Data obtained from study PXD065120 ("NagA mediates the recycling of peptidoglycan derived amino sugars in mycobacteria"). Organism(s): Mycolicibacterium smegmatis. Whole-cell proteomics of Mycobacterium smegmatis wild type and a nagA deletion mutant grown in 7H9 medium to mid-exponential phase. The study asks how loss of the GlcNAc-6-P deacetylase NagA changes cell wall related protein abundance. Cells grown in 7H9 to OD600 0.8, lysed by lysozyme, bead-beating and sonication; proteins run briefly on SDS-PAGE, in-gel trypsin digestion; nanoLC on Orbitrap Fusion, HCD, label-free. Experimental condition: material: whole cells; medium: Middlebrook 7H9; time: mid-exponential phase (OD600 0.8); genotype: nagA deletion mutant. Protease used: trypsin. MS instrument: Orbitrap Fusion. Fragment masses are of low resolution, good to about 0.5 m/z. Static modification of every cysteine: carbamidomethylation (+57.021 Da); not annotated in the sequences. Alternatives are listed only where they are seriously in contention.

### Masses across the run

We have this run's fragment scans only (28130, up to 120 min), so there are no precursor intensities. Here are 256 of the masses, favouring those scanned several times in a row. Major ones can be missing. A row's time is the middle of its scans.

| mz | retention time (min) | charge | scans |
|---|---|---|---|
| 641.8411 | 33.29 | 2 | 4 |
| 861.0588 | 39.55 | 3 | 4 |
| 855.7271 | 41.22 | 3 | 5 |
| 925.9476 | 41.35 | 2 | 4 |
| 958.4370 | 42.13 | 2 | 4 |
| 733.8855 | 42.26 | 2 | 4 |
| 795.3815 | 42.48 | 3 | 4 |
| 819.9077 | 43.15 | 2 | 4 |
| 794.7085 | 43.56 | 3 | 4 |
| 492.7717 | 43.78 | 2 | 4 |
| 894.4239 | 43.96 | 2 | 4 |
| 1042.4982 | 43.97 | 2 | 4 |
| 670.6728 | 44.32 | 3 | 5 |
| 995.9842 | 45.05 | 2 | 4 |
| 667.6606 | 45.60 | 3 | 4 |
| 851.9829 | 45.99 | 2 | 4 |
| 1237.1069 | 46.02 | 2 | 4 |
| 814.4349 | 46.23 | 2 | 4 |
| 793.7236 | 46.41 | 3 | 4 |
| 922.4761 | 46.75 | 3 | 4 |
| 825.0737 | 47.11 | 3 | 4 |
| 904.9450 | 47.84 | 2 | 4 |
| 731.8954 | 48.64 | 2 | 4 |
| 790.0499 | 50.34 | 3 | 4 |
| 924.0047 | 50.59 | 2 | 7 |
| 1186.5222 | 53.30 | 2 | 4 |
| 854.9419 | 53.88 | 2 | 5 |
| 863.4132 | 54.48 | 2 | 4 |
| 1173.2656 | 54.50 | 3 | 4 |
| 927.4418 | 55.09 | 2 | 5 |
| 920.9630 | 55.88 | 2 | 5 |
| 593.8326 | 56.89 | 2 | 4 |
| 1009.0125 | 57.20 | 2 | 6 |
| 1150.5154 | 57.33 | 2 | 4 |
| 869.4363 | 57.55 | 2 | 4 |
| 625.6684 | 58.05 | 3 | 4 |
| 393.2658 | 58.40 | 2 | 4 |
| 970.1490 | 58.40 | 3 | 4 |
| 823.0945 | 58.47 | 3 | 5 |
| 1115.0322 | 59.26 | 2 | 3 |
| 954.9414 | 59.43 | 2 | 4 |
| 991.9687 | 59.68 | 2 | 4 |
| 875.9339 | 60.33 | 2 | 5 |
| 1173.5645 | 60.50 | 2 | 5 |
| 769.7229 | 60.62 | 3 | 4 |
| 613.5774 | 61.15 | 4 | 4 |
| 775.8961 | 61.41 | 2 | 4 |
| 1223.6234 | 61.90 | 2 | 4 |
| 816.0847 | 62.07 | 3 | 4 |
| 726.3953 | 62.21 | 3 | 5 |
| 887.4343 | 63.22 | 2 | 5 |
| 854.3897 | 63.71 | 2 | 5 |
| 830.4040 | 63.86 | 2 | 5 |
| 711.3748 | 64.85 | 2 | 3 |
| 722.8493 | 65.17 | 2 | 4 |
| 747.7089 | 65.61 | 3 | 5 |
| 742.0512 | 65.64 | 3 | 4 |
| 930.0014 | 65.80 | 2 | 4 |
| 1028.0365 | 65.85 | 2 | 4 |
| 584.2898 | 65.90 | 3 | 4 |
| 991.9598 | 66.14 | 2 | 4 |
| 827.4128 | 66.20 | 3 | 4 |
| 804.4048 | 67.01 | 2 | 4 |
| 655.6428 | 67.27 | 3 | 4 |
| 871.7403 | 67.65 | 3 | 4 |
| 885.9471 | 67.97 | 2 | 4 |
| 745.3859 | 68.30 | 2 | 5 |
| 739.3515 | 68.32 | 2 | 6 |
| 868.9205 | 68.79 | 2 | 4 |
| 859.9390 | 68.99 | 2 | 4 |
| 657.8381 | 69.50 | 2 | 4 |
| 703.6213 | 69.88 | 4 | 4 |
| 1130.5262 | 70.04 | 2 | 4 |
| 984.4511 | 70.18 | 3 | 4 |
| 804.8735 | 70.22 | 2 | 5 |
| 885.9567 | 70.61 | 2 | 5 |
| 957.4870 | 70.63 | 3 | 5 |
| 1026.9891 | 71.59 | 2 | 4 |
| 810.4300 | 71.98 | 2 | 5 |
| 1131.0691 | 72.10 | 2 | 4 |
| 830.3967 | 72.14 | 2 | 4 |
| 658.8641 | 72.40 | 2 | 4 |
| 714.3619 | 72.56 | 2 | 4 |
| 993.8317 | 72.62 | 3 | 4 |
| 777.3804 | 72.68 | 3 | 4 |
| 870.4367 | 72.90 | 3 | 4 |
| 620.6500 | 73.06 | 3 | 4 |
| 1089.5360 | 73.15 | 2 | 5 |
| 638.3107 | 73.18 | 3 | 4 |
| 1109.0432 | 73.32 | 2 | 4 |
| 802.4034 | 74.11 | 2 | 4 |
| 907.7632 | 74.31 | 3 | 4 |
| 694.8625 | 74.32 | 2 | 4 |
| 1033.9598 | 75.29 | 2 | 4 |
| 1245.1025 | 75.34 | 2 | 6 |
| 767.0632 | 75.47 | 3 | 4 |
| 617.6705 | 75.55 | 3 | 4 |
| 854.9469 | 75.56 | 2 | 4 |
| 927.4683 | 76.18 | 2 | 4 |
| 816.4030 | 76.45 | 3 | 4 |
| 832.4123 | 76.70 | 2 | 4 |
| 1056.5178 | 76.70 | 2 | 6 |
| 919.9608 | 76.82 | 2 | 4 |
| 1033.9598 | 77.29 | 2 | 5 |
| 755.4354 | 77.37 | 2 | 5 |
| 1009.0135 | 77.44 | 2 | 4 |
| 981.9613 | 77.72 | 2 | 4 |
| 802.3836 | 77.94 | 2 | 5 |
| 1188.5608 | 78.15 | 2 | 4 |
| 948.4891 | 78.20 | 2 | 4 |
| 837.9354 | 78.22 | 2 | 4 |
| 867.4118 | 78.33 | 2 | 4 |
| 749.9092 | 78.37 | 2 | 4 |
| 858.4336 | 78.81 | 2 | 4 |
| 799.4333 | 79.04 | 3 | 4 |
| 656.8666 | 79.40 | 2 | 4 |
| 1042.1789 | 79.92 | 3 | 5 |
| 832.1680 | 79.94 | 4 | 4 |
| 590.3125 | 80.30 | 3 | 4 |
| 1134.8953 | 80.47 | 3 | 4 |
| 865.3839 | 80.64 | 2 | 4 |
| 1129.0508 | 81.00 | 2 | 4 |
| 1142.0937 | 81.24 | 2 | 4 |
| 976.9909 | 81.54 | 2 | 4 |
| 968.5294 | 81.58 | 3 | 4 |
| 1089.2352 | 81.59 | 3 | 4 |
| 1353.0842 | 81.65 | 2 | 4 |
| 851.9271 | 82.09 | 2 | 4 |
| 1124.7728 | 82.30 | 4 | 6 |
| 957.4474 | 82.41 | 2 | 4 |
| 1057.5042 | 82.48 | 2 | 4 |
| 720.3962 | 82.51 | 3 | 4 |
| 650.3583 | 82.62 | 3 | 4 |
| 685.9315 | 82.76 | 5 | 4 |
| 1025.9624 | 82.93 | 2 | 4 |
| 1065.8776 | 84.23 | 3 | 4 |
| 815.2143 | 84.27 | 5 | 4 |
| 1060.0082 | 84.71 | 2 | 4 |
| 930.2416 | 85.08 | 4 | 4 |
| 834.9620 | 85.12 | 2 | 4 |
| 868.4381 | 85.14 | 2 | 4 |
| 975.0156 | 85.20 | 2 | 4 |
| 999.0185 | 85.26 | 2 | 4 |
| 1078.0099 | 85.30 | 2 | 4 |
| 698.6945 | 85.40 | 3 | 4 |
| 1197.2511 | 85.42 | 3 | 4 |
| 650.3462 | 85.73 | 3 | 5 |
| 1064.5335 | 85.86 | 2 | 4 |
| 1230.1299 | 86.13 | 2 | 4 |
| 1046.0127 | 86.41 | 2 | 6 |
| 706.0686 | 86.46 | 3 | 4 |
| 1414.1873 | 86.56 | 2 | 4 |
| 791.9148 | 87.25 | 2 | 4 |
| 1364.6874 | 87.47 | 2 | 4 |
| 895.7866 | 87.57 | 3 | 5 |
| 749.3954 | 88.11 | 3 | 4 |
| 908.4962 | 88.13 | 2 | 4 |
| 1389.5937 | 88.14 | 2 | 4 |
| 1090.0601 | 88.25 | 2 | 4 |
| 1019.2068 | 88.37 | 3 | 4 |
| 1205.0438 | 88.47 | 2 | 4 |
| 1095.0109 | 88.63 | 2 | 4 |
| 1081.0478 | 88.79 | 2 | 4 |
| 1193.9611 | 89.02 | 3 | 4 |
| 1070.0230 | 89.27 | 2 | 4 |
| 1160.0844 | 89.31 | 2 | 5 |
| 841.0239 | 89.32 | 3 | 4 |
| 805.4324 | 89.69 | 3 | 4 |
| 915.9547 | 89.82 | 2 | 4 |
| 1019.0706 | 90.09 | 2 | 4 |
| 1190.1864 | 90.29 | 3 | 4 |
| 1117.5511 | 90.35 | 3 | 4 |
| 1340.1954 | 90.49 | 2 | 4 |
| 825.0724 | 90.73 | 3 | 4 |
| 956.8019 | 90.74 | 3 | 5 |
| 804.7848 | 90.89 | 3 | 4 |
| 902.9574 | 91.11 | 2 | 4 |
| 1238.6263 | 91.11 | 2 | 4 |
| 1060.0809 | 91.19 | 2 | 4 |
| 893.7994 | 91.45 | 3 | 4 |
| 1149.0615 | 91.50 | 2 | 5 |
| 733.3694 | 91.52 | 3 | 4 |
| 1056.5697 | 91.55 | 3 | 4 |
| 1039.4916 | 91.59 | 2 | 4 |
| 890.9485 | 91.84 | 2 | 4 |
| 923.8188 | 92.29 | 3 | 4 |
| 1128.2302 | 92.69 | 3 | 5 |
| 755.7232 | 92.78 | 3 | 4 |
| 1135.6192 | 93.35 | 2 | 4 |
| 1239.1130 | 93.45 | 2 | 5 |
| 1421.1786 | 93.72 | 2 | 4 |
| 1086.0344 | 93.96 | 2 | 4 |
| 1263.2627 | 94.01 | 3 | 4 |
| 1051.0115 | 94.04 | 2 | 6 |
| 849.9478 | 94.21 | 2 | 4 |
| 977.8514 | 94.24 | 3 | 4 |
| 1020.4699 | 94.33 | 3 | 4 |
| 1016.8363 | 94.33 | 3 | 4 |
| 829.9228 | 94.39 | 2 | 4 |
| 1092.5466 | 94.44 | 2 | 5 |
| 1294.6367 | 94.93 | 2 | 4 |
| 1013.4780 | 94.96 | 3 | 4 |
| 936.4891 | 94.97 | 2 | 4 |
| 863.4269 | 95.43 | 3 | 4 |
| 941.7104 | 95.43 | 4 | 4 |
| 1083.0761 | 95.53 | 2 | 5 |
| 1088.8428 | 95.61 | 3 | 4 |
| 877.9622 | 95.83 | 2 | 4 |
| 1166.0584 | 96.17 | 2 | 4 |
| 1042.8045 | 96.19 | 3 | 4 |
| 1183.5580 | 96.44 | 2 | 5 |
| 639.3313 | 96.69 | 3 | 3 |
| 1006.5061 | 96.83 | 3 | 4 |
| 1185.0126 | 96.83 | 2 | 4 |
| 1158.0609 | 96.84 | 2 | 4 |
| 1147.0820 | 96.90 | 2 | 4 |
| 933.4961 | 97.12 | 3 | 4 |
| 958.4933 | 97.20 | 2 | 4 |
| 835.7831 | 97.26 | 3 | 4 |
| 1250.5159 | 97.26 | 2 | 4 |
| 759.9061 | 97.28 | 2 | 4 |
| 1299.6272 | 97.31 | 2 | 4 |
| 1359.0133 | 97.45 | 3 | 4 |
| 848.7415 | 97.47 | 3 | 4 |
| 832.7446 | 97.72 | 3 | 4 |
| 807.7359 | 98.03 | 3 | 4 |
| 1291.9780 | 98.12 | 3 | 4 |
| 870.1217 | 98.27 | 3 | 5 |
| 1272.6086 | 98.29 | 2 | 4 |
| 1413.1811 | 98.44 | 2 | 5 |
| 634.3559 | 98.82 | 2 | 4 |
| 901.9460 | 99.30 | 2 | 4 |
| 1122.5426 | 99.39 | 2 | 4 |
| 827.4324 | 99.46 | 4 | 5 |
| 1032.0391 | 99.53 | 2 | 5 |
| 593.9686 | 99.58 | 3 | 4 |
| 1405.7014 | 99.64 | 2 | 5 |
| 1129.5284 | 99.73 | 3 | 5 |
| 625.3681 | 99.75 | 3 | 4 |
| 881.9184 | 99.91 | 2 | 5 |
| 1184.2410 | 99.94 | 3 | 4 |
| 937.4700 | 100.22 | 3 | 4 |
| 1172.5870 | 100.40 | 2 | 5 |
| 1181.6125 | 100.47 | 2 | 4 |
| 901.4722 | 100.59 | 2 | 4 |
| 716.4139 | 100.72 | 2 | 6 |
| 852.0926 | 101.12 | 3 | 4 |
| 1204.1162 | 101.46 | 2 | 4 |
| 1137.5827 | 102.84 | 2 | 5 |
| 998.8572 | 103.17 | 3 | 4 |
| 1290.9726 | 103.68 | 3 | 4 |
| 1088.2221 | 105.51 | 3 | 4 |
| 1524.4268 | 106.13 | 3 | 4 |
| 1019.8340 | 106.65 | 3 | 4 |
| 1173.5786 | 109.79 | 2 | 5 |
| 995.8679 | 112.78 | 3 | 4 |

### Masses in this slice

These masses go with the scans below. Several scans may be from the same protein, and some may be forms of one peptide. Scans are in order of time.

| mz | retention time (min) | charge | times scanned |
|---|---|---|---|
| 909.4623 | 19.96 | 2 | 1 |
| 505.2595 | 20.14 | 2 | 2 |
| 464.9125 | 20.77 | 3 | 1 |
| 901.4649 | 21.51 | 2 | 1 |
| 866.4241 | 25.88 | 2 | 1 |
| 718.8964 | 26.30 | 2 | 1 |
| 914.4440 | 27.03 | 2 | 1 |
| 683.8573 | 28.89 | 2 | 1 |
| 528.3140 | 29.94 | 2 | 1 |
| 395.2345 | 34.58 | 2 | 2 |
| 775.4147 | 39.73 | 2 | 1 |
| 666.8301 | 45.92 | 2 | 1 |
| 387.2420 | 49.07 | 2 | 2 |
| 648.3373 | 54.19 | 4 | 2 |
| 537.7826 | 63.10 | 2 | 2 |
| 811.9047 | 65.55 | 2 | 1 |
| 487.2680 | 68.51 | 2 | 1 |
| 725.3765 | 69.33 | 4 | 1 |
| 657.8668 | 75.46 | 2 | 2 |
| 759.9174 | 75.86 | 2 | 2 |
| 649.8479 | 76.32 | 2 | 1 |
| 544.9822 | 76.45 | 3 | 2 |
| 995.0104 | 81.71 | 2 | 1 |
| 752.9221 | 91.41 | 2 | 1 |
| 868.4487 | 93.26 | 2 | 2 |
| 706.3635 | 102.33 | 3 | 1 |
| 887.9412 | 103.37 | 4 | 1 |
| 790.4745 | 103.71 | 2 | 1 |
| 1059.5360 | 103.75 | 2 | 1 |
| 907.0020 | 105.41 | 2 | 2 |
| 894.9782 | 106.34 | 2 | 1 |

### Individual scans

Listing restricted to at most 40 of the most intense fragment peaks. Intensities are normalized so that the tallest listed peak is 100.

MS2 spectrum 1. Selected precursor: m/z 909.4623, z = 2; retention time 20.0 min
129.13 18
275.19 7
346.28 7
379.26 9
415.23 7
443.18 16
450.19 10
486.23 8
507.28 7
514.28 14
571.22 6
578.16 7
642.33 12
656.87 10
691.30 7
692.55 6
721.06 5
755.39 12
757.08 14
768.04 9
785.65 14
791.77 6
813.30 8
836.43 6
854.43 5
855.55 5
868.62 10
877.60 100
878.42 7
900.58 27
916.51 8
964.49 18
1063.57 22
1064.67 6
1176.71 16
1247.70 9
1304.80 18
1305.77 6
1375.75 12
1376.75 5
Best match: TM[Oxidation]GHAGAIVSGSSGTAAAKK
Confidence: confident
Assignments:
| m/z | ion |
|---|---|
| 275.19 | y2 |
| 346.28 | y3 |
| 877.60 | y10 |
| 964.49 | y11 |
| 1063.57 | y12 |
| 1176.71 | y13 |
| 1247.70 | y14 |
| 1304.80 | y15 |
| 1375.75 | y16 |
| 757.08 | y17(2+) |
| 785.65 | y18(2+) |
| 443.18 | b4 |
| 514.28 | b5 |
| 571.22 | b6 |
| 642.33 | b7 |
| 755.39 | b8 |
| 854.43 | b9 |
| 129.13 | y1-H2O |
| 836.43 | b9-H2O |
| 656.87 | b15-H2O(2+) |
| 415.23 | a4 |
| 486.23 | a5 |
| 900.58 | precursor-H2O(2+) |
| 878.42 | y10 M+1 |
| 1064.67 | y12 M+1 |
| 1305.77 | y15 M+1 |
| 1376.75 | y16 M+1 |

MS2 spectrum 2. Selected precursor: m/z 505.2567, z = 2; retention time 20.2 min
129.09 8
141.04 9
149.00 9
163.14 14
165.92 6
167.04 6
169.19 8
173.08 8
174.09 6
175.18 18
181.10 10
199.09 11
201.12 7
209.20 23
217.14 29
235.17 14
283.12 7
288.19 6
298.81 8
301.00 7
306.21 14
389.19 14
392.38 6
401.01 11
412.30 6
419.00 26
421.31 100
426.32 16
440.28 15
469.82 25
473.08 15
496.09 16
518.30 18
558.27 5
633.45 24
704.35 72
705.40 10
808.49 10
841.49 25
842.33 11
Best match: APHADEITR
Confidence: confident
Assignments:
| m/z | ion |
|---|---|
| 175.18 | y1 |
| 389.19 | y3 |
| 518.30 | y4 |
| 633.45 | y5 |
| 704.35 | y6 |
| 841.49 | y7 |
| 421.31 | y7(2+) |
| 469.82 | y8(2+) |
| 169.19 | b2 |
| 306.21 | b3 |
| 412.30 | y7-H2O(2+) |
| 288.19 | b3-H2O |
| 141.04 | a2 |
| 705.40 | y6 M+1 |
| 842.33 | y7 M+1 |

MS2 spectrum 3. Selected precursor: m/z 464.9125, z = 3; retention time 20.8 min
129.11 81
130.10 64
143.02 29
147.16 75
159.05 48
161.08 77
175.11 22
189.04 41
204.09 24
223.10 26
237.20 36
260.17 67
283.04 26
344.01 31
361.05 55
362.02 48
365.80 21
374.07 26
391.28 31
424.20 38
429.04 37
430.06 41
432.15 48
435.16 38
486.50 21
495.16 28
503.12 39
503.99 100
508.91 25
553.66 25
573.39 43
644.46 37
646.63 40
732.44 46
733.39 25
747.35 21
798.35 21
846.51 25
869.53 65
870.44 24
Best match: TSVVHHNDSGVLK
Confidence: confident
Assignments:
| m/z | ion |
|---|---|
| 147.16 | y1 |
| 260.17 | y2 |
| 503.12 | y5 |
| 732.44 | y7 |
| 869.53 | y8 |
| 435.16 | y8(2+) |
| 503.99 | y9(2+) |
| 553.66 | y10(2+) |
| 646.63 | y12(2+) |
| 189.04 | b2 |
| 129.11 | y1-H2O |
| 508.91 | b10-H2O(2+) |
| 161.08 | a2 |
| 495.16 | y9-H2O(2+) or y9-NH3(2+) |
| 733.39 | y7 M+1 |
| 870.44 | y8 M+1 |

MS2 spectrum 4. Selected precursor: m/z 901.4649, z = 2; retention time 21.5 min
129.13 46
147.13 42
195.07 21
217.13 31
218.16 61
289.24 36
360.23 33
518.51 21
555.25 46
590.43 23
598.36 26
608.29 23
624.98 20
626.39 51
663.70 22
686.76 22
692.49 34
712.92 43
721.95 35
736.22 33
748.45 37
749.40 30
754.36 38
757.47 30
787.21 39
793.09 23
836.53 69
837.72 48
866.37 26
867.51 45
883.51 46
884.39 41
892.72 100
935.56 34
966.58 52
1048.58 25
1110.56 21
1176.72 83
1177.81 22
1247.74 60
Best match: KTMGHAGAIVSGSSGTAAAK
Confidence: confident
Assignments:
| m/z | ion |
|---|---|
| 147.13 | y1 |
| 218.16 | y2 |
| 289.24 | y3 |
| 360.23 | y4 |
| 692.49 | y8 |
| 749.40 | y9 |
| 836.53 | y10 |
| 935.56 | y11 |
| 1048.58 | y12 |
| 1176.72 | y14 |
| 1247.74 | y15 |
| 787.21 | y18(2+) |
| 555.25 | b5 |
| 626.39 | b6 |
| 754.36 | b8 |
| 867.51 | b9 |
| 966.58 | b10 |
| 1110.56 | b12 |
| 757.47 | b17(2+) |
| 793.09 | b18(2+) |
| 129.13 | y1-H2O |
| 608.29 | b6-H2O |
| 590.43 | b13-H2O(2+) |
| 598.36 | a6 |
| 518.51 | y6 or b11-H2O(2+) |
| 892.72 | precursor-H2O(2+) |
| 837.72 | y10 M+1 |
| 1177.81 | y14 M+1 |

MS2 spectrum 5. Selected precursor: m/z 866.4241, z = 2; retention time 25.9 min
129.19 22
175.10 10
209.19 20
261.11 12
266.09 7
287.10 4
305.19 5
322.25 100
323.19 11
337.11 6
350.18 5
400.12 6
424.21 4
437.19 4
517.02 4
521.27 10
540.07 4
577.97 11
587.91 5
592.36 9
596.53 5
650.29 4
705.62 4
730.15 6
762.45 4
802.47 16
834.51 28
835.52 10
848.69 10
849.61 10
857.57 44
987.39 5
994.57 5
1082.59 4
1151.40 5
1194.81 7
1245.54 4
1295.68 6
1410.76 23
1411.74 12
Best match: AHGAALAETTSREDFR
Confidence: confident
Assignments:
| m/z | ion |
|---|---|
| 175.10 | y1 |
| 322.25 | y2 |
| 437.19 | y3 |
| 762.45 | y14(2+) |
| 209.19 | b2 |
| 266.09 | b3 |
| 337.11 | b4 |
| 521.27 | b6 |
| 592.36 | b7 |
| 1295.68 | b13 |
| 1410.76 | b14 |
| 305.19 | y2-NH3 |
| 994.57 | y8-NH3 |
| 857.57 | precursor-H2O(2+) |
| 1411.74 | b14 M+1 |

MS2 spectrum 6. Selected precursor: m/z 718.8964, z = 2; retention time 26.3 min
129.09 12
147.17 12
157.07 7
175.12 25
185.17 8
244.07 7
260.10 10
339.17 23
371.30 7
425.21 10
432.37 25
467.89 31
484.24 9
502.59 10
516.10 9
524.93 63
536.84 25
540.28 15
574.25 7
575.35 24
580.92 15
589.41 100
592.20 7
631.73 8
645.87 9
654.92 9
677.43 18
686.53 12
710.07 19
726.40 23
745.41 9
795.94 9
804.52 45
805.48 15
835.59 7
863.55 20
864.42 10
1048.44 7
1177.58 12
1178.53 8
Best match: VIRDIEHANELK
Confidence: confident
Assignments:
| m/z | ion |
|---|---|
| 147.17 | y1 |
| 260.10 | y2 |
| 574.25 | y5 |
| 484.24 | b4 |
| 726.40 | b6 |
| 863.55 | b7 |
| 432.37 | b7(2+) |
| 467.89 | b8(2+) |
| 1048.44 | b9 |
| 524.93 | b9(2+) |
| 1177.58 | b10 |
| 589.41 | b10(2+) |
| 645.87 | b11(2+) |
| 129.09 | y1-H2O |
| 371.30 | y3-H2O |
| 185.17 | a2 |
| 835.59 | a7 |
| 710.07 | precursor-H2O(2+) |
| 864.42 | b7 M+1 |
| 1178.53 | b10 M+1 |

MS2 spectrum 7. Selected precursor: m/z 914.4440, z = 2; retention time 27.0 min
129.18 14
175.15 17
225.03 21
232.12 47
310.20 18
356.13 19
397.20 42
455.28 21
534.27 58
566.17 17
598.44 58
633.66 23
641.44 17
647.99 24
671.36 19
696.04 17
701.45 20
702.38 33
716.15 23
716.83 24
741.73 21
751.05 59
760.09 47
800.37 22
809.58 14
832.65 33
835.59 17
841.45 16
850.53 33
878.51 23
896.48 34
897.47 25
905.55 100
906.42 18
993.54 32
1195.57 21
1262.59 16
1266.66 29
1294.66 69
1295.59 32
Best match: EAIHDGRVDMAVHSYK
Confidence: confident
Assignments:
| m/z | ion |
|---|---|
| 310.20 | y2 |
| 397.20 | y3 |
| 534.27 | y4 |
| 835.59 | y7 |
| 1262.59 | y11 |
| 566.17 | b5 |
| 878.51 | b8 |
| 993.54 | b9 |
| 1195.57 | b11 |
| 598.44 | b11(2+) |
| 1294.66 | b12 |
| 647.99 | b12(2+) |
| 760.09 | b14(2+) |
| 129.18 | y1-H2O |
| 1266.66 | a12 |
| 905.55 | precursor-H2O(2+) |
| 1295.59 | b12 M+1 |

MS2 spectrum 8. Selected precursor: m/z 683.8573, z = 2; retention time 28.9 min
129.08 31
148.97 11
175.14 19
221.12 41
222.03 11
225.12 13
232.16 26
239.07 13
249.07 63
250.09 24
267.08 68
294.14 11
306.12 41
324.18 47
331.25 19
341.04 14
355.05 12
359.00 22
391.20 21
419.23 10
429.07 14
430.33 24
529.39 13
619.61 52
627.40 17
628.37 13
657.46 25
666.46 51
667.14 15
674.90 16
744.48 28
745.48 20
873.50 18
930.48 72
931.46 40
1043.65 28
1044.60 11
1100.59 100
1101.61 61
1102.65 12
Best match: EHGLGESQVVVGR
Confidence: confident
Assignments:
| m/z | ion |
|---|---|
| 175.14 | y1 |
| 232.16 | y2 |
| 331.25 | y3 |
| 430.33 | y4 |
| 529.39 | y5 |
| 657.46 | y6 |
| 744.48 | y7 |
| 873.50 | y8 |
| 930.48 | y9 |
| 1043.65 | y10 |
| 1100.59 | y11 |
| 619.61 | y12(2+) |
| 267.08 | b2 |
| 324.18 | b3 |
| 249.07 | b2-H2O |
| 306.12 | b3-H2O |
| 419.23 | b4-H2O |
| 239.07 | a2 |
| 674.90 | precursor-H2O(2+) |
| 931.46 | y9 M+1 |
| 1044.60 | y10 M+1 |
| 1101.61 | y11 M+1 |

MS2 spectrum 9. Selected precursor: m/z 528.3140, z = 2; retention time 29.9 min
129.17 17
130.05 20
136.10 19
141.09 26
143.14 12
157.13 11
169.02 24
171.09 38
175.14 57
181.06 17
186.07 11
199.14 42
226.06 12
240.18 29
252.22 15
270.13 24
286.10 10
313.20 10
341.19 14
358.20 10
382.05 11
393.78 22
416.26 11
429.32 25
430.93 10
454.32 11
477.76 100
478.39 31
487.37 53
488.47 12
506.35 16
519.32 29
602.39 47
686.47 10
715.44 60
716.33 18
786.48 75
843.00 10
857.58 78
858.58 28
Best match: TPAALDAIKR
Confidence: confident
Assignments:
| m/z | ion |
|---|---|
| 175.14 | y1 |
| 416.26 | y3 |
| 487.37 | y4 |
| 602.39 | y5 |
| 715.44 | y6 |
| 358.20 | y6(2+) |
| 786.48 | y7 |
| 393.78 | y7(2+) |
| 857.58 | y8 |
| 429.32 | y8(2+) |
| 477.76 | y9(2+) |
| 199.14 | b2 |
| 270.13 | b3 |
| 341.19 | b4 |
| 454.32 | b5 |
| 157.13 | y1-H2O |
| 181.06 | b2-H2O |
| 252.22 | b3-H2O |
| 171.09 | a2 |
| 313.20 | a4 |
| 519.32 | precursor-H2O(2+) |
| 488.47 | y4 M+1 |
| 716.33 | y6 M+1 |
| 858.58 | y8 M+1 |

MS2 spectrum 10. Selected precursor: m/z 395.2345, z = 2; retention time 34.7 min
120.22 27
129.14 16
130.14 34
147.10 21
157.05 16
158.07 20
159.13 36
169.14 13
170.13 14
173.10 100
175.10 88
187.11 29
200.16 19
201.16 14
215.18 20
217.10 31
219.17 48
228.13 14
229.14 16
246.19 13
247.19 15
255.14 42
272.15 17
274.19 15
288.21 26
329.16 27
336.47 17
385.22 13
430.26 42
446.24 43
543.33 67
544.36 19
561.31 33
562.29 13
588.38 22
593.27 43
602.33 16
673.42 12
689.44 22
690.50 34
Best match: VFLASPR
Confidence: probable
Not ruled out: VPFTVAR [unlikely]
Assignments under the best match:
| m/z | ion |
|---|---|
| 175.10 | y1 |
| 272.15 | y2 |
| 430.26 | y4 |
| 543.33 | y5 |
| 690.50 | y6 |
| 247.19 | b2 |
| 157.05 | y1-H2O |
| 158.07 | y1-NH3 |
| 673.42 | y6-NH3 |
| 229.14 | b2-H2O |
| 219.17 | a2 |
| 120.22 | imm(F) |
| 544.36 | y5 M+1 |

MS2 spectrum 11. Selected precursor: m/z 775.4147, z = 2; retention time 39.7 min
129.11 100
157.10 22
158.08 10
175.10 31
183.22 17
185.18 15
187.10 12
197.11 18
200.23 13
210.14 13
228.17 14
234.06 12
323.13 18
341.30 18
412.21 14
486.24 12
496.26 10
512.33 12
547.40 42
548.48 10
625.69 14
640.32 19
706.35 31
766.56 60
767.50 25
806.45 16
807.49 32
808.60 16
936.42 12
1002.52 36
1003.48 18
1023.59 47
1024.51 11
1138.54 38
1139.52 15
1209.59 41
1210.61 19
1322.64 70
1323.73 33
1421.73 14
Best match: KVLADSETPLSAYR
Confidence: confident
Assignments:
| m/z | ion |
|---|---|
| 175.10 | y1 |
| 496.26 | y4 |
| 706.35 | y6 |
| 807.49 | y7 |
| 936.42 | y8 |
| 1023.59 | y9 |
| 512.33 | y9(2+) |
| 1138.54 | y10 |
| 1209.59 | y11 |
| 1322.64 | y12 |
| 1421.73 | y13 |
| 228.17 | b2 |
| 341.30 | b3 |
| 412.21 | b4 |
| 157.10 | y1-H2O |
| 210.14 | b2-H2O |
| 323.13 | b3-H2O |
| 200.23 | a2 |
| 766.56 | precursor-H2O(2+) |
| 808.60 | y7 M+1 |
| 1024.51 | y9 M+1 |
| 1139.52 | y10 M+1 |
| 1210.61 | y11 M+1 |
| 1323.73 | y12 M+1 |

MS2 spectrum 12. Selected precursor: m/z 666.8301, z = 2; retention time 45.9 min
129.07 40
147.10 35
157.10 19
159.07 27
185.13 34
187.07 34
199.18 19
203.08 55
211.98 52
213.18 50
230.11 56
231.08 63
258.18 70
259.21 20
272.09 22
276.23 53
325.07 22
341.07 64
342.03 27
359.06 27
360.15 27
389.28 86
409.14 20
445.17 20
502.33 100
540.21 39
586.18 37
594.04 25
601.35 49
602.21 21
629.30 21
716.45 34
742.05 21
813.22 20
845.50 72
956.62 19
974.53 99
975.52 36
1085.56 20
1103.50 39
Best match: GATEEEDVLLEK
Confidence: confident
Assignments:
| m/z | ion |
|---|---|
| 147.10 | y1 |
| 276.23 | y2 |
| 389.28 | y3 |
| 502.33 | y4 |
| 601.35 | y5 |
| 716.45 | y6 |
| 845.50 | y7 |
| 974.53 | y8 |
| 1103.50 | y9 |
| 129.07 | b2 |
| 230.11 | b3 |
| 1085.56 | y9-H2O |
| 594.04 | y10-H2O(2+) |
| 629.30 | y11-H2O(2+) |
| 341.07 | b4-H2O |
| 359.06 | b4 or y6(2+) |
| 602.21 | y5 M+1 |
| 975.52 | y8 M+1 |

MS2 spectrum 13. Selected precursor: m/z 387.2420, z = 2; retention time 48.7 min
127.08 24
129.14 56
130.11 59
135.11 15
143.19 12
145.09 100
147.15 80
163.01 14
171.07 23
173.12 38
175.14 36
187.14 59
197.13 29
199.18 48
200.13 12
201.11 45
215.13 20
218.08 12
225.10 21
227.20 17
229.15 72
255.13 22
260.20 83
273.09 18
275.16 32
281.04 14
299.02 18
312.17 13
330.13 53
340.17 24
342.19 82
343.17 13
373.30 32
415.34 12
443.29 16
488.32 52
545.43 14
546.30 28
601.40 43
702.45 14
Best match: ATLDLLK
Confidence: confident
Assignments:
| m/z | ion |
|---|---|
| 147.15 | y1 |
| 260.20 | y2 |
| 373.30 | y3 |
| 488.32 | y4 |
| 601.40 | y5 |
| 702.45 | y6 |
| 173.12 | b2 |
| 129.14 | y1-H2O |
| 145.09 | a2 |

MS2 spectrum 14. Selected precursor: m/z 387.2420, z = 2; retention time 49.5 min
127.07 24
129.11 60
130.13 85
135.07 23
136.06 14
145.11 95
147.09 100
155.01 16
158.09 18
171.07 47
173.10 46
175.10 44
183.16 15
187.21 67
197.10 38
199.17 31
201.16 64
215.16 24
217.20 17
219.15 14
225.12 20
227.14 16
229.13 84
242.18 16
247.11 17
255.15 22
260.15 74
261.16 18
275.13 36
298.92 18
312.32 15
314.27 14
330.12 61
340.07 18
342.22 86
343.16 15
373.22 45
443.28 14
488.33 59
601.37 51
The same precursor as scan 13. Shared peaks include scan 13's b2, y1, y2, y3, y4 and y5.
Best match: ATLDLLK
Confidence: confident
Assignments:
| m/z | ion |
|---|---|
| 147.09 | y1 |
| 260.15 | y2 |
| 373.22 | y3 |
| 488.33 | y4 |
| 601.37 | y5 |
| 173.10 | b2 |
| 129.11 | y1-H2O |
| 242.18 | y2-H2O |
| 155.01 | b2-H2O |
| 145.11 | a2 |

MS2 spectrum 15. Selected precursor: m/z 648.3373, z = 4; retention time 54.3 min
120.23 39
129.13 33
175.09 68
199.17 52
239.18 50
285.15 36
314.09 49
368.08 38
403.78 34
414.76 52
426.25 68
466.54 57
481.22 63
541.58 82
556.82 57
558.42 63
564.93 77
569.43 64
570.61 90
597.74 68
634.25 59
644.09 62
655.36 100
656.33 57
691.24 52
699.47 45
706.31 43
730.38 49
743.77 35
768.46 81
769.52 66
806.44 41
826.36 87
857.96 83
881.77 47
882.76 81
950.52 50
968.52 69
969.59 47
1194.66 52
Best match: HTELPIHGVQFHPESILTQGGHR
Confidence: confident
Assignments:
| m/z | ion |
|---|---|
| 175.09 | y1 |
| 426.25 | y4 |
| 655.36 | y6 |
| 768.46 | y7 |
| 968.52 | y9 |
| 1194.66 | y11 |
| 597.74 | y11(2+) |
| 569.43 | y15(3+) |
| 881.77 | y16(2+) |
| 950.52 | y17(2+) |
| 634.25 | y17(3+) |
| 239.18 | b2 |
| 368.08 | b3 |
| 481.22 | b4 |
| 414.76 | b7(2+) |
| 556.82 | b10(2+) |
| 466.54 | b12(3+) |
| 806.44 | b22(3+) |
| 644.09 | precursor-H2O(4+) |
| 969.59 | y9 M+1 |

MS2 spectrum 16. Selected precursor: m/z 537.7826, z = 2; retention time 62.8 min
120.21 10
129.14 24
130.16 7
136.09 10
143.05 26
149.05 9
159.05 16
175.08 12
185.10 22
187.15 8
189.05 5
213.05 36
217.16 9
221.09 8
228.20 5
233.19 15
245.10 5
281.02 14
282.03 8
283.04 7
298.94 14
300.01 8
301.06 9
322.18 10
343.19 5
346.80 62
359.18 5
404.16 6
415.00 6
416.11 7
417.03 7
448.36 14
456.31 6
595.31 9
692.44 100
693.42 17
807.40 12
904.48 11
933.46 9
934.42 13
Best match: GLPDPFTATR
Confidence: confident
Assignments:
| m/z | ion |
|---|---|
| 175.08 | y1 |
| 448.36 | y4 |
| 595.31 | y5 |
| 692.44 | y6 |
| 346.80 | y6(2+) |
| 807.40 | y7 |
| 404.16 | y7(2+) |
| 904.48 | y8 |
| 143.05 | a2 |
| 120.21 | imm(F) |
| 693.42 | y6 M+1 |

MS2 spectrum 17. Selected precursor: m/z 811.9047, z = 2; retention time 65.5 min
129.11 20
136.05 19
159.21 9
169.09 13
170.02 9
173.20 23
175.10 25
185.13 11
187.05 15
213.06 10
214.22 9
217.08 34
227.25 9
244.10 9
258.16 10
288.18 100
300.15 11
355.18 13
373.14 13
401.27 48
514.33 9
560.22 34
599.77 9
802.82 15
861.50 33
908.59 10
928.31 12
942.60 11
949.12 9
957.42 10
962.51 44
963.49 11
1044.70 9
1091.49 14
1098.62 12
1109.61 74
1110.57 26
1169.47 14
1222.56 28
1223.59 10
Best match: TDALIFTGEDGGTAVR
Confidence: confident
Assignments:
| m/z | ion |
|---|---|
| 175.10 | y1 |
| 560.22 | y6 |
| 861.50 | y9 |
| 962.51 | y10 |
| 1109.61 | y11 |
| 1222.56 | y12 |
| 217.08 | b2 |
| 288.18 | b3 |
| 401.27 | b4 |
| 514.33 | b5 |
| 1091.49 | y11-H2O |
| 802.82 | precursor-H2O(2+) |
| 963.49 | y10 M+1 |
| 1110.57 | y11 M+1 |
| 1223.59 | y12 M+1 |

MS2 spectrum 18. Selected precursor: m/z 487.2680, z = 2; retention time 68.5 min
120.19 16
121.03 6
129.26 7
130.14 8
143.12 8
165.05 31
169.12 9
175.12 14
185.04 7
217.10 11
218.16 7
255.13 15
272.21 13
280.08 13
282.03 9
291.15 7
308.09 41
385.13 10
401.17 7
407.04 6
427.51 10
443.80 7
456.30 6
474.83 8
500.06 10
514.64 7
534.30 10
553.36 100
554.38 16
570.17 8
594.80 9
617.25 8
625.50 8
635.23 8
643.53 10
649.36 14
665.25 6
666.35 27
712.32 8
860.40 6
Best match: FCIPAIPR
Confidence: confident
Assignments:
| m/z | ion |
|---|---|
| 175.12 | y1 |
| 272.21 | y2 |
| 385.13 | y3 |
| 456.30 | y4 |
| 553.36 | y5 |
| 666.35 | y6 |
| 308.09 | b2 |
| 255.13 | y2-NH3 |
| 649.36 | y6-NH3 |
| 280.08 | a2 |
| 554.38 | y5 M+1 |

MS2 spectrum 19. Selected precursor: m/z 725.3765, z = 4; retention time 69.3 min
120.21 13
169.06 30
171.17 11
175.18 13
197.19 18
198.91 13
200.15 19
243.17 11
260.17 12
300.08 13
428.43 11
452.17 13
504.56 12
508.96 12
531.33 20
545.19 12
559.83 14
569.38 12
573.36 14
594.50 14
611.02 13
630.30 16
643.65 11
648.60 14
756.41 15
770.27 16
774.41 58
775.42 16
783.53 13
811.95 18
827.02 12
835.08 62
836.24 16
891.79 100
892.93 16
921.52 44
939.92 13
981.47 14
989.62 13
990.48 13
Best match: AGTTVSHKDKDGNDIELPVFGSVAEAIK
Confidence: probable
Assignments:
| m/z | ion |
|---|---|
| 260.17 | y2 |
| 531.33 | y5 |
| 630.30 | y6 |
| 774.41 | y8 |
| 921.52 | y9 |
| 770.27 | b15(2+) |
| 835.08 | b16(2+) |
| 891.79 | b17(2+) |
| 939.92 | b18(2+) |
| 989.62 | b19(2+) |
| 243.17 | y2-NH3 |
| 756.41 | y8-H2O |
| 120.21 | imm(F) |
| 775.42 | y8 M+1 |

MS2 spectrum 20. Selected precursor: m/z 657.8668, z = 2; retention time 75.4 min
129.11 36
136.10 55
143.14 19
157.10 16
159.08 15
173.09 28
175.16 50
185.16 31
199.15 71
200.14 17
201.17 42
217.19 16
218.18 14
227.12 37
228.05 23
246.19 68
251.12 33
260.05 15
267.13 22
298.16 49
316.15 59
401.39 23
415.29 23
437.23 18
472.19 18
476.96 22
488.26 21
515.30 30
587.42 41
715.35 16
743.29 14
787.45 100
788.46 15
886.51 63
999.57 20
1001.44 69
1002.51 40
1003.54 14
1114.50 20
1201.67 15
Best match: LSDLVEAGLLER
Confidence: confident
Assignments:
| m/z | ion |
|---|---|
| 175.16 | y1 |
| 587.42 | y5 |
| 787.45 | y7 |
| 886.51 | y8 |
| 999.57 | y9 |
| 1114.50 | y10 |
| 1201.67 | y11 |
| 201.17 | b2 |
| 316.15 | b3 |
| 157.10 | y1-H2O |
| 298.16 | b3-H2O |
| 173.09 | a2 |
| 401.39 | a4 |
| 788.46 | y7 M+1 |

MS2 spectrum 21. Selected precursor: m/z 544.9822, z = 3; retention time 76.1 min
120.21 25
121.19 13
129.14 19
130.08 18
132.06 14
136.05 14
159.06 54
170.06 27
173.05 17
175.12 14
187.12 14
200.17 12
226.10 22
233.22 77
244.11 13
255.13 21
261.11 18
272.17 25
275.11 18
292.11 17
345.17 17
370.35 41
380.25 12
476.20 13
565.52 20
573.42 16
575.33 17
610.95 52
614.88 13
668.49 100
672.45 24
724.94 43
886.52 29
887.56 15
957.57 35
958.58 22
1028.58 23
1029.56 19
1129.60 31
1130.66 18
Best match: LFGSVTAADVVNAIKK
Confidence: confident
Assignments:
| m/z | ion |
|---|---|
| 275.11 | y2 |
| 573.42 | y5 |
| 672.45 | y6 |
| 886.52 | y8 |
| 957.57 | y9 |
| 1028.58 | y10 |
| 1129.60 | y11 |
| 565.52 | y11(2+) |
| 614.88 | y12(2+) |
| 261.11 | b2 |
| 370.35 | y3-H2O |
| 233.22 | a2 |
| 887.56 | y8 M+1 |
| 958.58 | y9 M+1 |
| 1029.56 | y10 M+1 |
| 1130.66 | y11 M+1 |

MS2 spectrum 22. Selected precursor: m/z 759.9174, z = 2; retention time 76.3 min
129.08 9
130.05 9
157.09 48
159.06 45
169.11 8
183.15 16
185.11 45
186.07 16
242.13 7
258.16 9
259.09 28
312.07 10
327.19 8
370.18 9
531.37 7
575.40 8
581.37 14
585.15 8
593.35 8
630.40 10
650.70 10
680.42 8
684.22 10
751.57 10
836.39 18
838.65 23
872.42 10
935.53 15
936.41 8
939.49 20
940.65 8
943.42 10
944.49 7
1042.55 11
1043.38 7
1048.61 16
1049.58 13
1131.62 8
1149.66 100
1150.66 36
Best match: ALGQPLTSAVATFSR
Confidence: confident
Assignments:
| m/z | ion |
|---|---|
| 581.37 | y5 |
| 680.42 | y6 |
| 838.65 | y8 |
| 939.49 | y9 |
| 1149.66 | y11 |
| 575.40 | y11(2+) |
| 185.11 | b2 |
| 242.13 | b3 |
| 370.18 | b4 |
| 1131.62 | y11-H2O |
| 630.40 | y12-H2O(2+) |
| 157.09 | a2 |
| 940.65 | y9 M+1 |
| 1150.66 | y11 M+1 |

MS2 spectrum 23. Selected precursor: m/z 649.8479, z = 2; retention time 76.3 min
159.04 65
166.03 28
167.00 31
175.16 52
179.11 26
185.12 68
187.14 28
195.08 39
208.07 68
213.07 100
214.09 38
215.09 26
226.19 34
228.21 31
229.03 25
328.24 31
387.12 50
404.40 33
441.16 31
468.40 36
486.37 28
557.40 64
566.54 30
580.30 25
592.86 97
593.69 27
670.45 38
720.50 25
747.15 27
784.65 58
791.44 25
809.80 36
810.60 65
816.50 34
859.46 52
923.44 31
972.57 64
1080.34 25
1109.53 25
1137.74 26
Best match: GGPDGMNLAVVLR
Confidence: confident
Assignments:
| m/z | ion |
|---|---|
| 175.16 | y1 |
| 486.37 | y4 |
| 557.40 | y5 |
| 670.45 | y6 |
| 784.65 | y7 |
| 972.57 | y9 |
| 592.86 | y11(2+) |
| 468.40 | y4-H2O |

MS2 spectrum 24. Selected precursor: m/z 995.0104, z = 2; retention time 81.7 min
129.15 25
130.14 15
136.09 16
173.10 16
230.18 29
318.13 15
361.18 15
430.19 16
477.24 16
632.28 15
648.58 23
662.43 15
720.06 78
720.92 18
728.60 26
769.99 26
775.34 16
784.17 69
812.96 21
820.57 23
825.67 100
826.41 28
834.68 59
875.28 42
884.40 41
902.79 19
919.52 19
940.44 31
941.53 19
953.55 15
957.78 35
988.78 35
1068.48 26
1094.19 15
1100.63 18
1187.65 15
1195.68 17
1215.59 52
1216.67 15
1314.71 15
Best match: TALEGLGDVTLSVNAAGDTGK
Confidence: possible
Assignments:
| m/z | ion |
|---|---|
| 477.24 | y5 |
| 919.52 | y10 |
| 173.10 | b2 |
| 957.78 | b10 |
| 129.15 | y1-H2O |
| 1215.59 | y13-NH3 |
| 1216.67 | y13-NH3 M+1 |

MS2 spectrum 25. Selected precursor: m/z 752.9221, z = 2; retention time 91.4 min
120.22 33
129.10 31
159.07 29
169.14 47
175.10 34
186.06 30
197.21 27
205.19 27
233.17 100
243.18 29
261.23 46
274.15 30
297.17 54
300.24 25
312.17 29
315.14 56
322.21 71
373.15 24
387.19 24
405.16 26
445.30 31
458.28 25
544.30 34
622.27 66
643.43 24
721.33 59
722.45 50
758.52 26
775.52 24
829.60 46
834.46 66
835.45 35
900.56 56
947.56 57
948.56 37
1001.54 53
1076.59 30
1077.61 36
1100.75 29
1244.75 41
Compared with scan 21, this peptide measures about 128.10 Da lighter. Shared peaks include that scan's b2. Shifted by that mass: scan 21's y5 to 445.30 (y4 here), y6 to 544.30 (y5 here), y8 to 758.52 (y7 here), y9 to 829.60 (y8 here), y10 to 900.56 (y9 here).
Best match: LFGSVTAADVVNAIK
Confidence: confident
Assignments:
| m/z | ion |
|---|---|
| 445.30 | y4 |
| 544.30 | y5 |
| 643.43 | y6 |
| 758.52 | y7 |
| 829.60 | y8 |
| 900.56 | y9 |
| 1001.54 | y10 |
| 1100.75 | y11 |
| 1244.75 | y13 |
| 261.23 | b2 |
| 405.16 | b4 |
| 129.10 | y1-H2O |
| 300.24 | b3-H2O |
| 387.19 | b4-H2O |
| 233.17 | a2 |
| 243.18 | b2-H2O or y2-NH3 |
| 120.22 | imm(F) |

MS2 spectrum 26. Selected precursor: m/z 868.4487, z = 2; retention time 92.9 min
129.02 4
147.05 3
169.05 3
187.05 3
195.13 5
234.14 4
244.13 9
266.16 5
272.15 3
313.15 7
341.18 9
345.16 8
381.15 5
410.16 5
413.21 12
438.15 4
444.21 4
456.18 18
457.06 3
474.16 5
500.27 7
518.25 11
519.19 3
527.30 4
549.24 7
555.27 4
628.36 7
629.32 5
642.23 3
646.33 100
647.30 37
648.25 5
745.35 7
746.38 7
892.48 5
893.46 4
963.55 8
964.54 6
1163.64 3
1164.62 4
Best match: ETGADVSIAFVPPAFSK
Confidence: confident
Assignments:
| m/z | ion |
|---|---|
| 147.05 | y1 |
| 234.14 | y2 |
| 381.15 | y3 |
| 549.24 | y5 |
| 646.33 | y6 |
| 745.35 | y7 |
| 892.48 | y8 |
| 963.55 | y9 |
| 1163.64 | y11 |
| 474.16 | b5 |
| 129.02 | y1-H2O |
| 628.36 | y6-H2O |
| 341.18 | b4-H2O |
| 456.18 | b5-H2O |
| 555.27 | b6-H2O |
| 642.23 | b7-H2O |
| 457.06 | b5-H2O M+1 |
| 647.30 | y6 M+1 |
| 893.46 | y8 M+1 |
| 964.54 | y9 M+1 |

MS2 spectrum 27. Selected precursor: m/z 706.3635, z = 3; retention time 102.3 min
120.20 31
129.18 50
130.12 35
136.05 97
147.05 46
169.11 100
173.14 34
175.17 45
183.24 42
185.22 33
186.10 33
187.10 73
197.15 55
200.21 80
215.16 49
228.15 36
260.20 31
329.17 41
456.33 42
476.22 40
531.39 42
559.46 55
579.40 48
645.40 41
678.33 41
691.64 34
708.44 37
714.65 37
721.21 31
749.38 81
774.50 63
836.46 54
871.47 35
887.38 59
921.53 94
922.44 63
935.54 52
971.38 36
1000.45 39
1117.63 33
Compared with scan 19, this peptide measures about 781.41 Da lighter. The peaks in common include scan 19's y2, y5, y8 and y9.
Best match: DKDGNDIELPVFGSVAEAIK
Confidence: probable
Assignments:
| m/z | ion |
|---|---|
| 147.05 | y1 |
| 260.20 | y2 |
| 531.39 | y5 |
| 774.50 | y8 |
| 921.53 | y9 |
| 1117.63 | y11 |
| 559.46 | y11(2+) |
| 645.40 | b6 |
| 887.38 | b8 |
| 1000.45 | b9 |
| 129.18 | y1-H2O |
| 120.20 | imm(F) |
| 922.44 | y9 M+1 |

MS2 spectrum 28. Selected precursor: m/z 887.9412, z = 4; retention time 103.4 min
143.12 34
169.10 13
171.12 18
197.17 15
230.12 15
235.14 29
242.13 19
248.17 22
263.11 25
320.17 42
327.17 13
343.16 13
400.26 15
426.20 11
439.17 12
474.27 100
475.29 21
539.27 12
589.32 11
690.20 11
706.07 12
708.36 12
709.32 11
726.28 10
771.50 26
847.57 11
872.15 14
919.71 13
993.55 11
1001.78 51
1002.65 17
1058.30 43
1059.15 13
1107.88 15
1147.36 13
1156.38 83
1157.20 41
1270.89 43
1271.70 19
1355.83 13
Best match: DFGFSTAIGIGGDPVIGTTHIDAIEAFEKDPETK
Confidence: probable
Assignments:
| m/z | ion |
|---|---|
| 248.17 | y2 |
| 474.27 | y4 |
| 589.32 | y5 |
| 993.55 | y8 |
| 872.15 | y15(2+) |
| 1001.78 | y18(2+) |
| 1058.30 | y19(2+) |
| 706.07 | y19(3+) |
| 1107.88 | y20(2+) |
| 1156.38 | y21(2+) |
| 771.50 | y21(3+) |
| 1270.89 | y24(2+) |
| 847.57 | y24(3+) |
| 1355.83 | y26(2+) |
| 263.11 | b2 |
| 320.17 | b3 |
| 726.28 | b7 |
| 230.12 | y2-H2O |
| 708.36 | b7-H2O |
| 235.14 | a2 |
| 439.17 | a4 |
| 475.29 | y4 M+1 |

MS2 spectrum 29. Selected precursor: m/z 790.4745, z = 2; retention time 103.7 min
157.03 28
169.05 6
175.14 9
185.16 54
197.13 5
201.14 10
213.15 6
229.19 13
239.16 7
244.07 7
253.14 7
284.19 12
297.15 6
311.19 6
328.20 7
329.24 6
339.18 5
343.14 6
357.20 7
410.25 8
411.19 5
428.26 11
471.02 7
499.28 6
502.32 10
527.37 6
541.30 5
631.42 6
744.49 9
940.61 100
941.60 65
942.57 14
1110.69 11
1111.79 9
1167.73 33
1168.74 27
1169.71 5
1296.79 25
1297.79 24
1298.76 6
Best match: ALVEGGLPVIELTLR
Confidence: confident
Assignments:
| m/z | ion |
|---|---|
| 175.14 | y1 |
| 502.32 | y4 |
| 631.42 | y5 |
| 744.49 | y6 |
| 940.61 | y8 |
| 471.02 | y8(2+) |
| 1110.69 | y10 |
| 1167.73 | y11 |
| 1296.79 | y12 |
| 185.16 | b2 |
| 284.19 | b3 |
| 499.28 | a6 |
| 157.03 | a2 or y1-H2O |
| 941.60 | y8 M+1 |
| 1111.79 | y10 M+1 |
| 1168.74 | y11 M+1 |
| 1297.79 | y12 M+1 |

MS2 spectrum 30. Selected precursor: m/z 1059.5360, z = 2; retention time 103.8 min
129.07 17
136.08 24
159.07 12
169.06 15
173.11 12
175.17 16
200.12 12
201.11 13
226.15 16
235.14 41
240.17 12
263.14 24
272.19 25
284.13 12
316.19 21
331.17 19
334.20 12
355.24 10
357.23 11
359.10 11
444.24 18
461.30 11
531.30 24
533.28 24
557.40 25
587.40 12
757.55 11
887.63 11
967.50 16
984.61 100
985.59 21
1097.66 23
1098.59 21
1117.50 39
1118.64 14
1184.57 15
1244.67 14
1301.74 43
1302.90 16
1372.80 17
Best match: DKDGN[Deamidated]DIELPVFGSVAEAIK
Confidence: unlikely
Not ruled out: DKDGNDIELPVFGSVAEAIK picked at isotope +1 [unlikely]
Assignments under the best match:
| m/z | ion |
|---|---|
| 1117.50 | y11 |
| 359.10 | b3 |
| 129.07 | y1-H2O |
| 226.15 | b2-H2O |
| 984.61 | b9-NH3 |
| 331.17 | y3 or a3 |
| 531.30 | y5 or b5 |
| 985.59 | b9-NH3 M+1 |
| 1118.64 | y11 M+1 |

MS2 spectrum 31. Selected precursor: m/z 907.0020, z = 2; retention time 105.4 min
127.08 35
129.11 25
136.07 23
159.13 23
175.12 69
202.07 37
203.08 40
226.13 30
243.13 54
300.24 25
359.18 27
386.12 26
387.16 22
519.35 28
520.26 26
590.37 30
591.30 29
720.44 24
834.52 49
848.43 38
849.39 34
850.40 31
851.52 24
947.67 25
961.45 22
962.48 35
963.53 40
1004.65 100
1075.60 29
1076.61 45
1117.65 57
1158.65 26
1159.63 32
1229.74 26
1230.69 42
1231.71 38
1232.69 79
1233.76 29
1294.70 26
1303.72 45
Best match: NQGPIADIGIGVFTAALR
Confidence: confident
Assignments:
| m/z | ion |
|---|---|
| 175.12 | y1 |
| 359.18 | y3 |
| 834.52 | y8 |
| 947.67 | y9 |
| 1004.65 | y10 |
| 1117.65 | y11 |
| 1232.69 | y12 |
| 1303.72 | y13 |
| 243.13 | b2 |
| 300.24 | b3 |
| 226.13 | b2-NH3 |
| 848.43 | b9-H2O |
| 961.45 | b10-H2O |
| 962.48 | b10-NH3 |
| 1233.76 | y12 M+1 |

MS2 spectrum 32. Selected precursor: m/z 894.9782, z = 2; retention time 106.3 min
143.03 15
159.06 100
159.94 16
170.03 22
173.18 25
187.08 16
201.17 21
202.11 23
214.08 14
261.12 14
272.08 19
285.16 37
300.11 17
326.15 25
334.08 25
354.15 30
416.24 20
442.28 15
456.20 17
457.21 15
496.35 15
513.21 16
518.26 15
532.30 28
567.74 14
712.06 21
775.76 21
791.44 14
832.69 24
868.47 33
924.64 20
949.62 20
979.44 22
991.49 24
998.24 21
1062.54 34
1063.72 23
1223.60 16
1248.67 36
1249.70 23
Best match: AAELGVSVAAELFDLGAR
Confidence: probable
Assignments:
| m/z | ion |
|---|---|
| 416.24 | y4 |
| 791.44 | y7 |
| 991.49 | y9 |
| 496.35 | y9(2+) |
| 1062.54 | y10 |
| 1248.67 | y12 |
| 143.03 | b2 |
| 272.08 | b3 |
| 442.28 | b5 |
| 285.16 | y3-H2O |
| 513.21 | y5-H2O or a6 |
| 1063.72 | y10 M+1 |
| 1249.70 | y12 M+1 |

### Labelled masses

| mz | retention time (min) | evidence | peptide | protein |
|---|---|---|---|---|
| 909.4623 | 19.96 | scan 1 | TM[Oxidation]GHAGAIVSGSSGTAAAKK | sucD |
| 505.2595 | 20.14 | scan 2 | APHADEITR | Phosphoglucomutase/phosphomannomutase (A0QT33) |
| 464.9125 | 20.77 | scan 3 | TSVVHHNDSGVLK | trpG |
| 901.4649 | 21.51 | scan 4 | KTMGHAGAIVSGSSGTAAAK | sucD |
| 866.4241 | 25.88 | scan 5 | AHGAALAETTSREDFR | trpE |
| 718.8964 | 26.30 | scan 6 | VIRDIEHANELK | rplI |
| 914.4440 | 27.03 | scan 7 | EAIHDGRVDMAVHSYK | hemC |
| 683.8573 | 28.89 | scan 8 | EHGLGESQVVVGR | Phosphoglucomutase/phosphomannomutase (A0QT33) |
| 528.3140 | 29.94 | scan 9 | TPAALDAIKR | eda |
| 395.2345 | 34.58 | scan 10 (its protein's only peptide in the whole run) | VFLASPR | Rv1174c (Q2YHI6) (rests on one peptide) |
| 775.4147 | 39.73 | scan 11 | KVLADSETPLSAYR | trpE |
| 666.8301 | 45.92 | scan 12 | GATEEEDVLLEK | trpE |
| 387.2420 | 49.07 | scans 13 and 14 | ATLDLLK | trpE |
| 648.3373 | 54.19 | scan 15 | HTELPIHGVQFHPESILTQGGHR | trpG |
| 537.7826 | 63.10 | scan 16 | GLPDPFTATR | trpG |
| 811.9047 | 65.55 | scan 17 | TDALIFTGEDGGTAVR | Phosphoglucomutase/phosphomannomutase (A0QT33) |
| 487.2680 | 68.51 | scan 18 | FCIPAIPR | hemC |
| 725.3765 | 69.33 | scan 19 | AGTTVSHKDKDGNDIELPVFGSVAEAIK | sucD |
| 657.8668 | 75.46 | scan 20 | LSDLVEAGLLER | Transcriptional regulator family protein (A0QWP3) |
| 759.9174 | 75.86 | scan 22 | ALGQPLTSAVATFSR | trpE |
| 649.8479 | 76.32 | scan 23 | GGPDGMNLAVVLR | Phosphoglucomutase/phosphomannomutase (A0QT33) |
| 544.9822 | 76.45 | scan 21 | LFGSVTAADVVNAIKK | rplI |
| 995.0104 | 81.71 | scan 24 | TALEGLGDVTLSVNAAGDTGK (uncertain) | rplI, if the peptide is right |
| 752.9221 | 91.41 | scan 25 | LFGSVTAADVVNAIK | rplI |
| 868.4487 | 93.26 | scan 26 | ETGADVSIAFVPPAFSK | sucD |
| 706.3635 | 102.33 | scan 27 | DKDGNDIELPVFGSVAEAIK | sucD |
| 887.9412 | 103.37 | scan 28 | DFGFSTAIGIGGDPVIGTTHIDAIEAFEKDPETK | sucD |
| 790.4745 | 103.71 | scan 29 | ALVEGGLPVIELTLR | eda |
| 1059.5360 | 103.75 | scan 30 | DKDGN[Deamidated]DIELPVFGSVAEAIK (only a guess) | sucD, if the peptide is right |
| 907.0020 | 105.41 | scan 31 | NQGPIADIGIGVFTAALR | hemC |
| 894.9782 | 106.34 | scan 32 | AAELGVSVAAELFDLGAR | hemC |

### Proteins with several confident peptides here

- Scans 1, 4, 19, 26, 27 and 28: 6 peptides of Succinate--CoA ligase [ADP-forming] subunit alpha (sucD, A0R3M3). These scans cover residues 44-88, 178-211 and 252-272 of its 300 residues. Scan 30 may belong here too.
- Scans 2, 8, 17 and 23: 4 peptides of Phosphoglucomutase/phosphomannomutase (MSMEG_1695, A0QT33). These scans cover residues 53-65, 76-88, 176-184 and 476-491 of its 538 residues.
- Scans 3, 15 and 16: 3 peptides of Anthranilate synthase component II trpG (trpG, I7FCA3). These scans cover residues 111-133 and 164-186 of its 224 residues.
- Scans 5, 11, 12, 13, 14 and 22: 5 peptides of Anthranilate synthase component 1 (trpE, A0QX93). These scans cover residues 18-33, 47-60, 124-130, 223-237 and 344-355 of its 524 residues.
- Scans 6, 21 and 25: 3 peptides of Large ribosomal subunit protein bL9 (rplI, A0R7F6). These scans cover residues 58-69 and 91-106 of its 151 residues. Scan 24 may belong here too.
- Scans 7, 18, 31 and 32: 4 peptides of Porphobilinogen deaminase (hemC, A0QR18). These scans cover residues 49-82, 92-99 and 291-308 of its 318 residues.
- Scans 9 and 29: 2 peptides of 2-dehydro-3-deoxy-phosphogluconate aldolase (eda, A0QP88). These scans cover residues 30-54 of its 209 residues.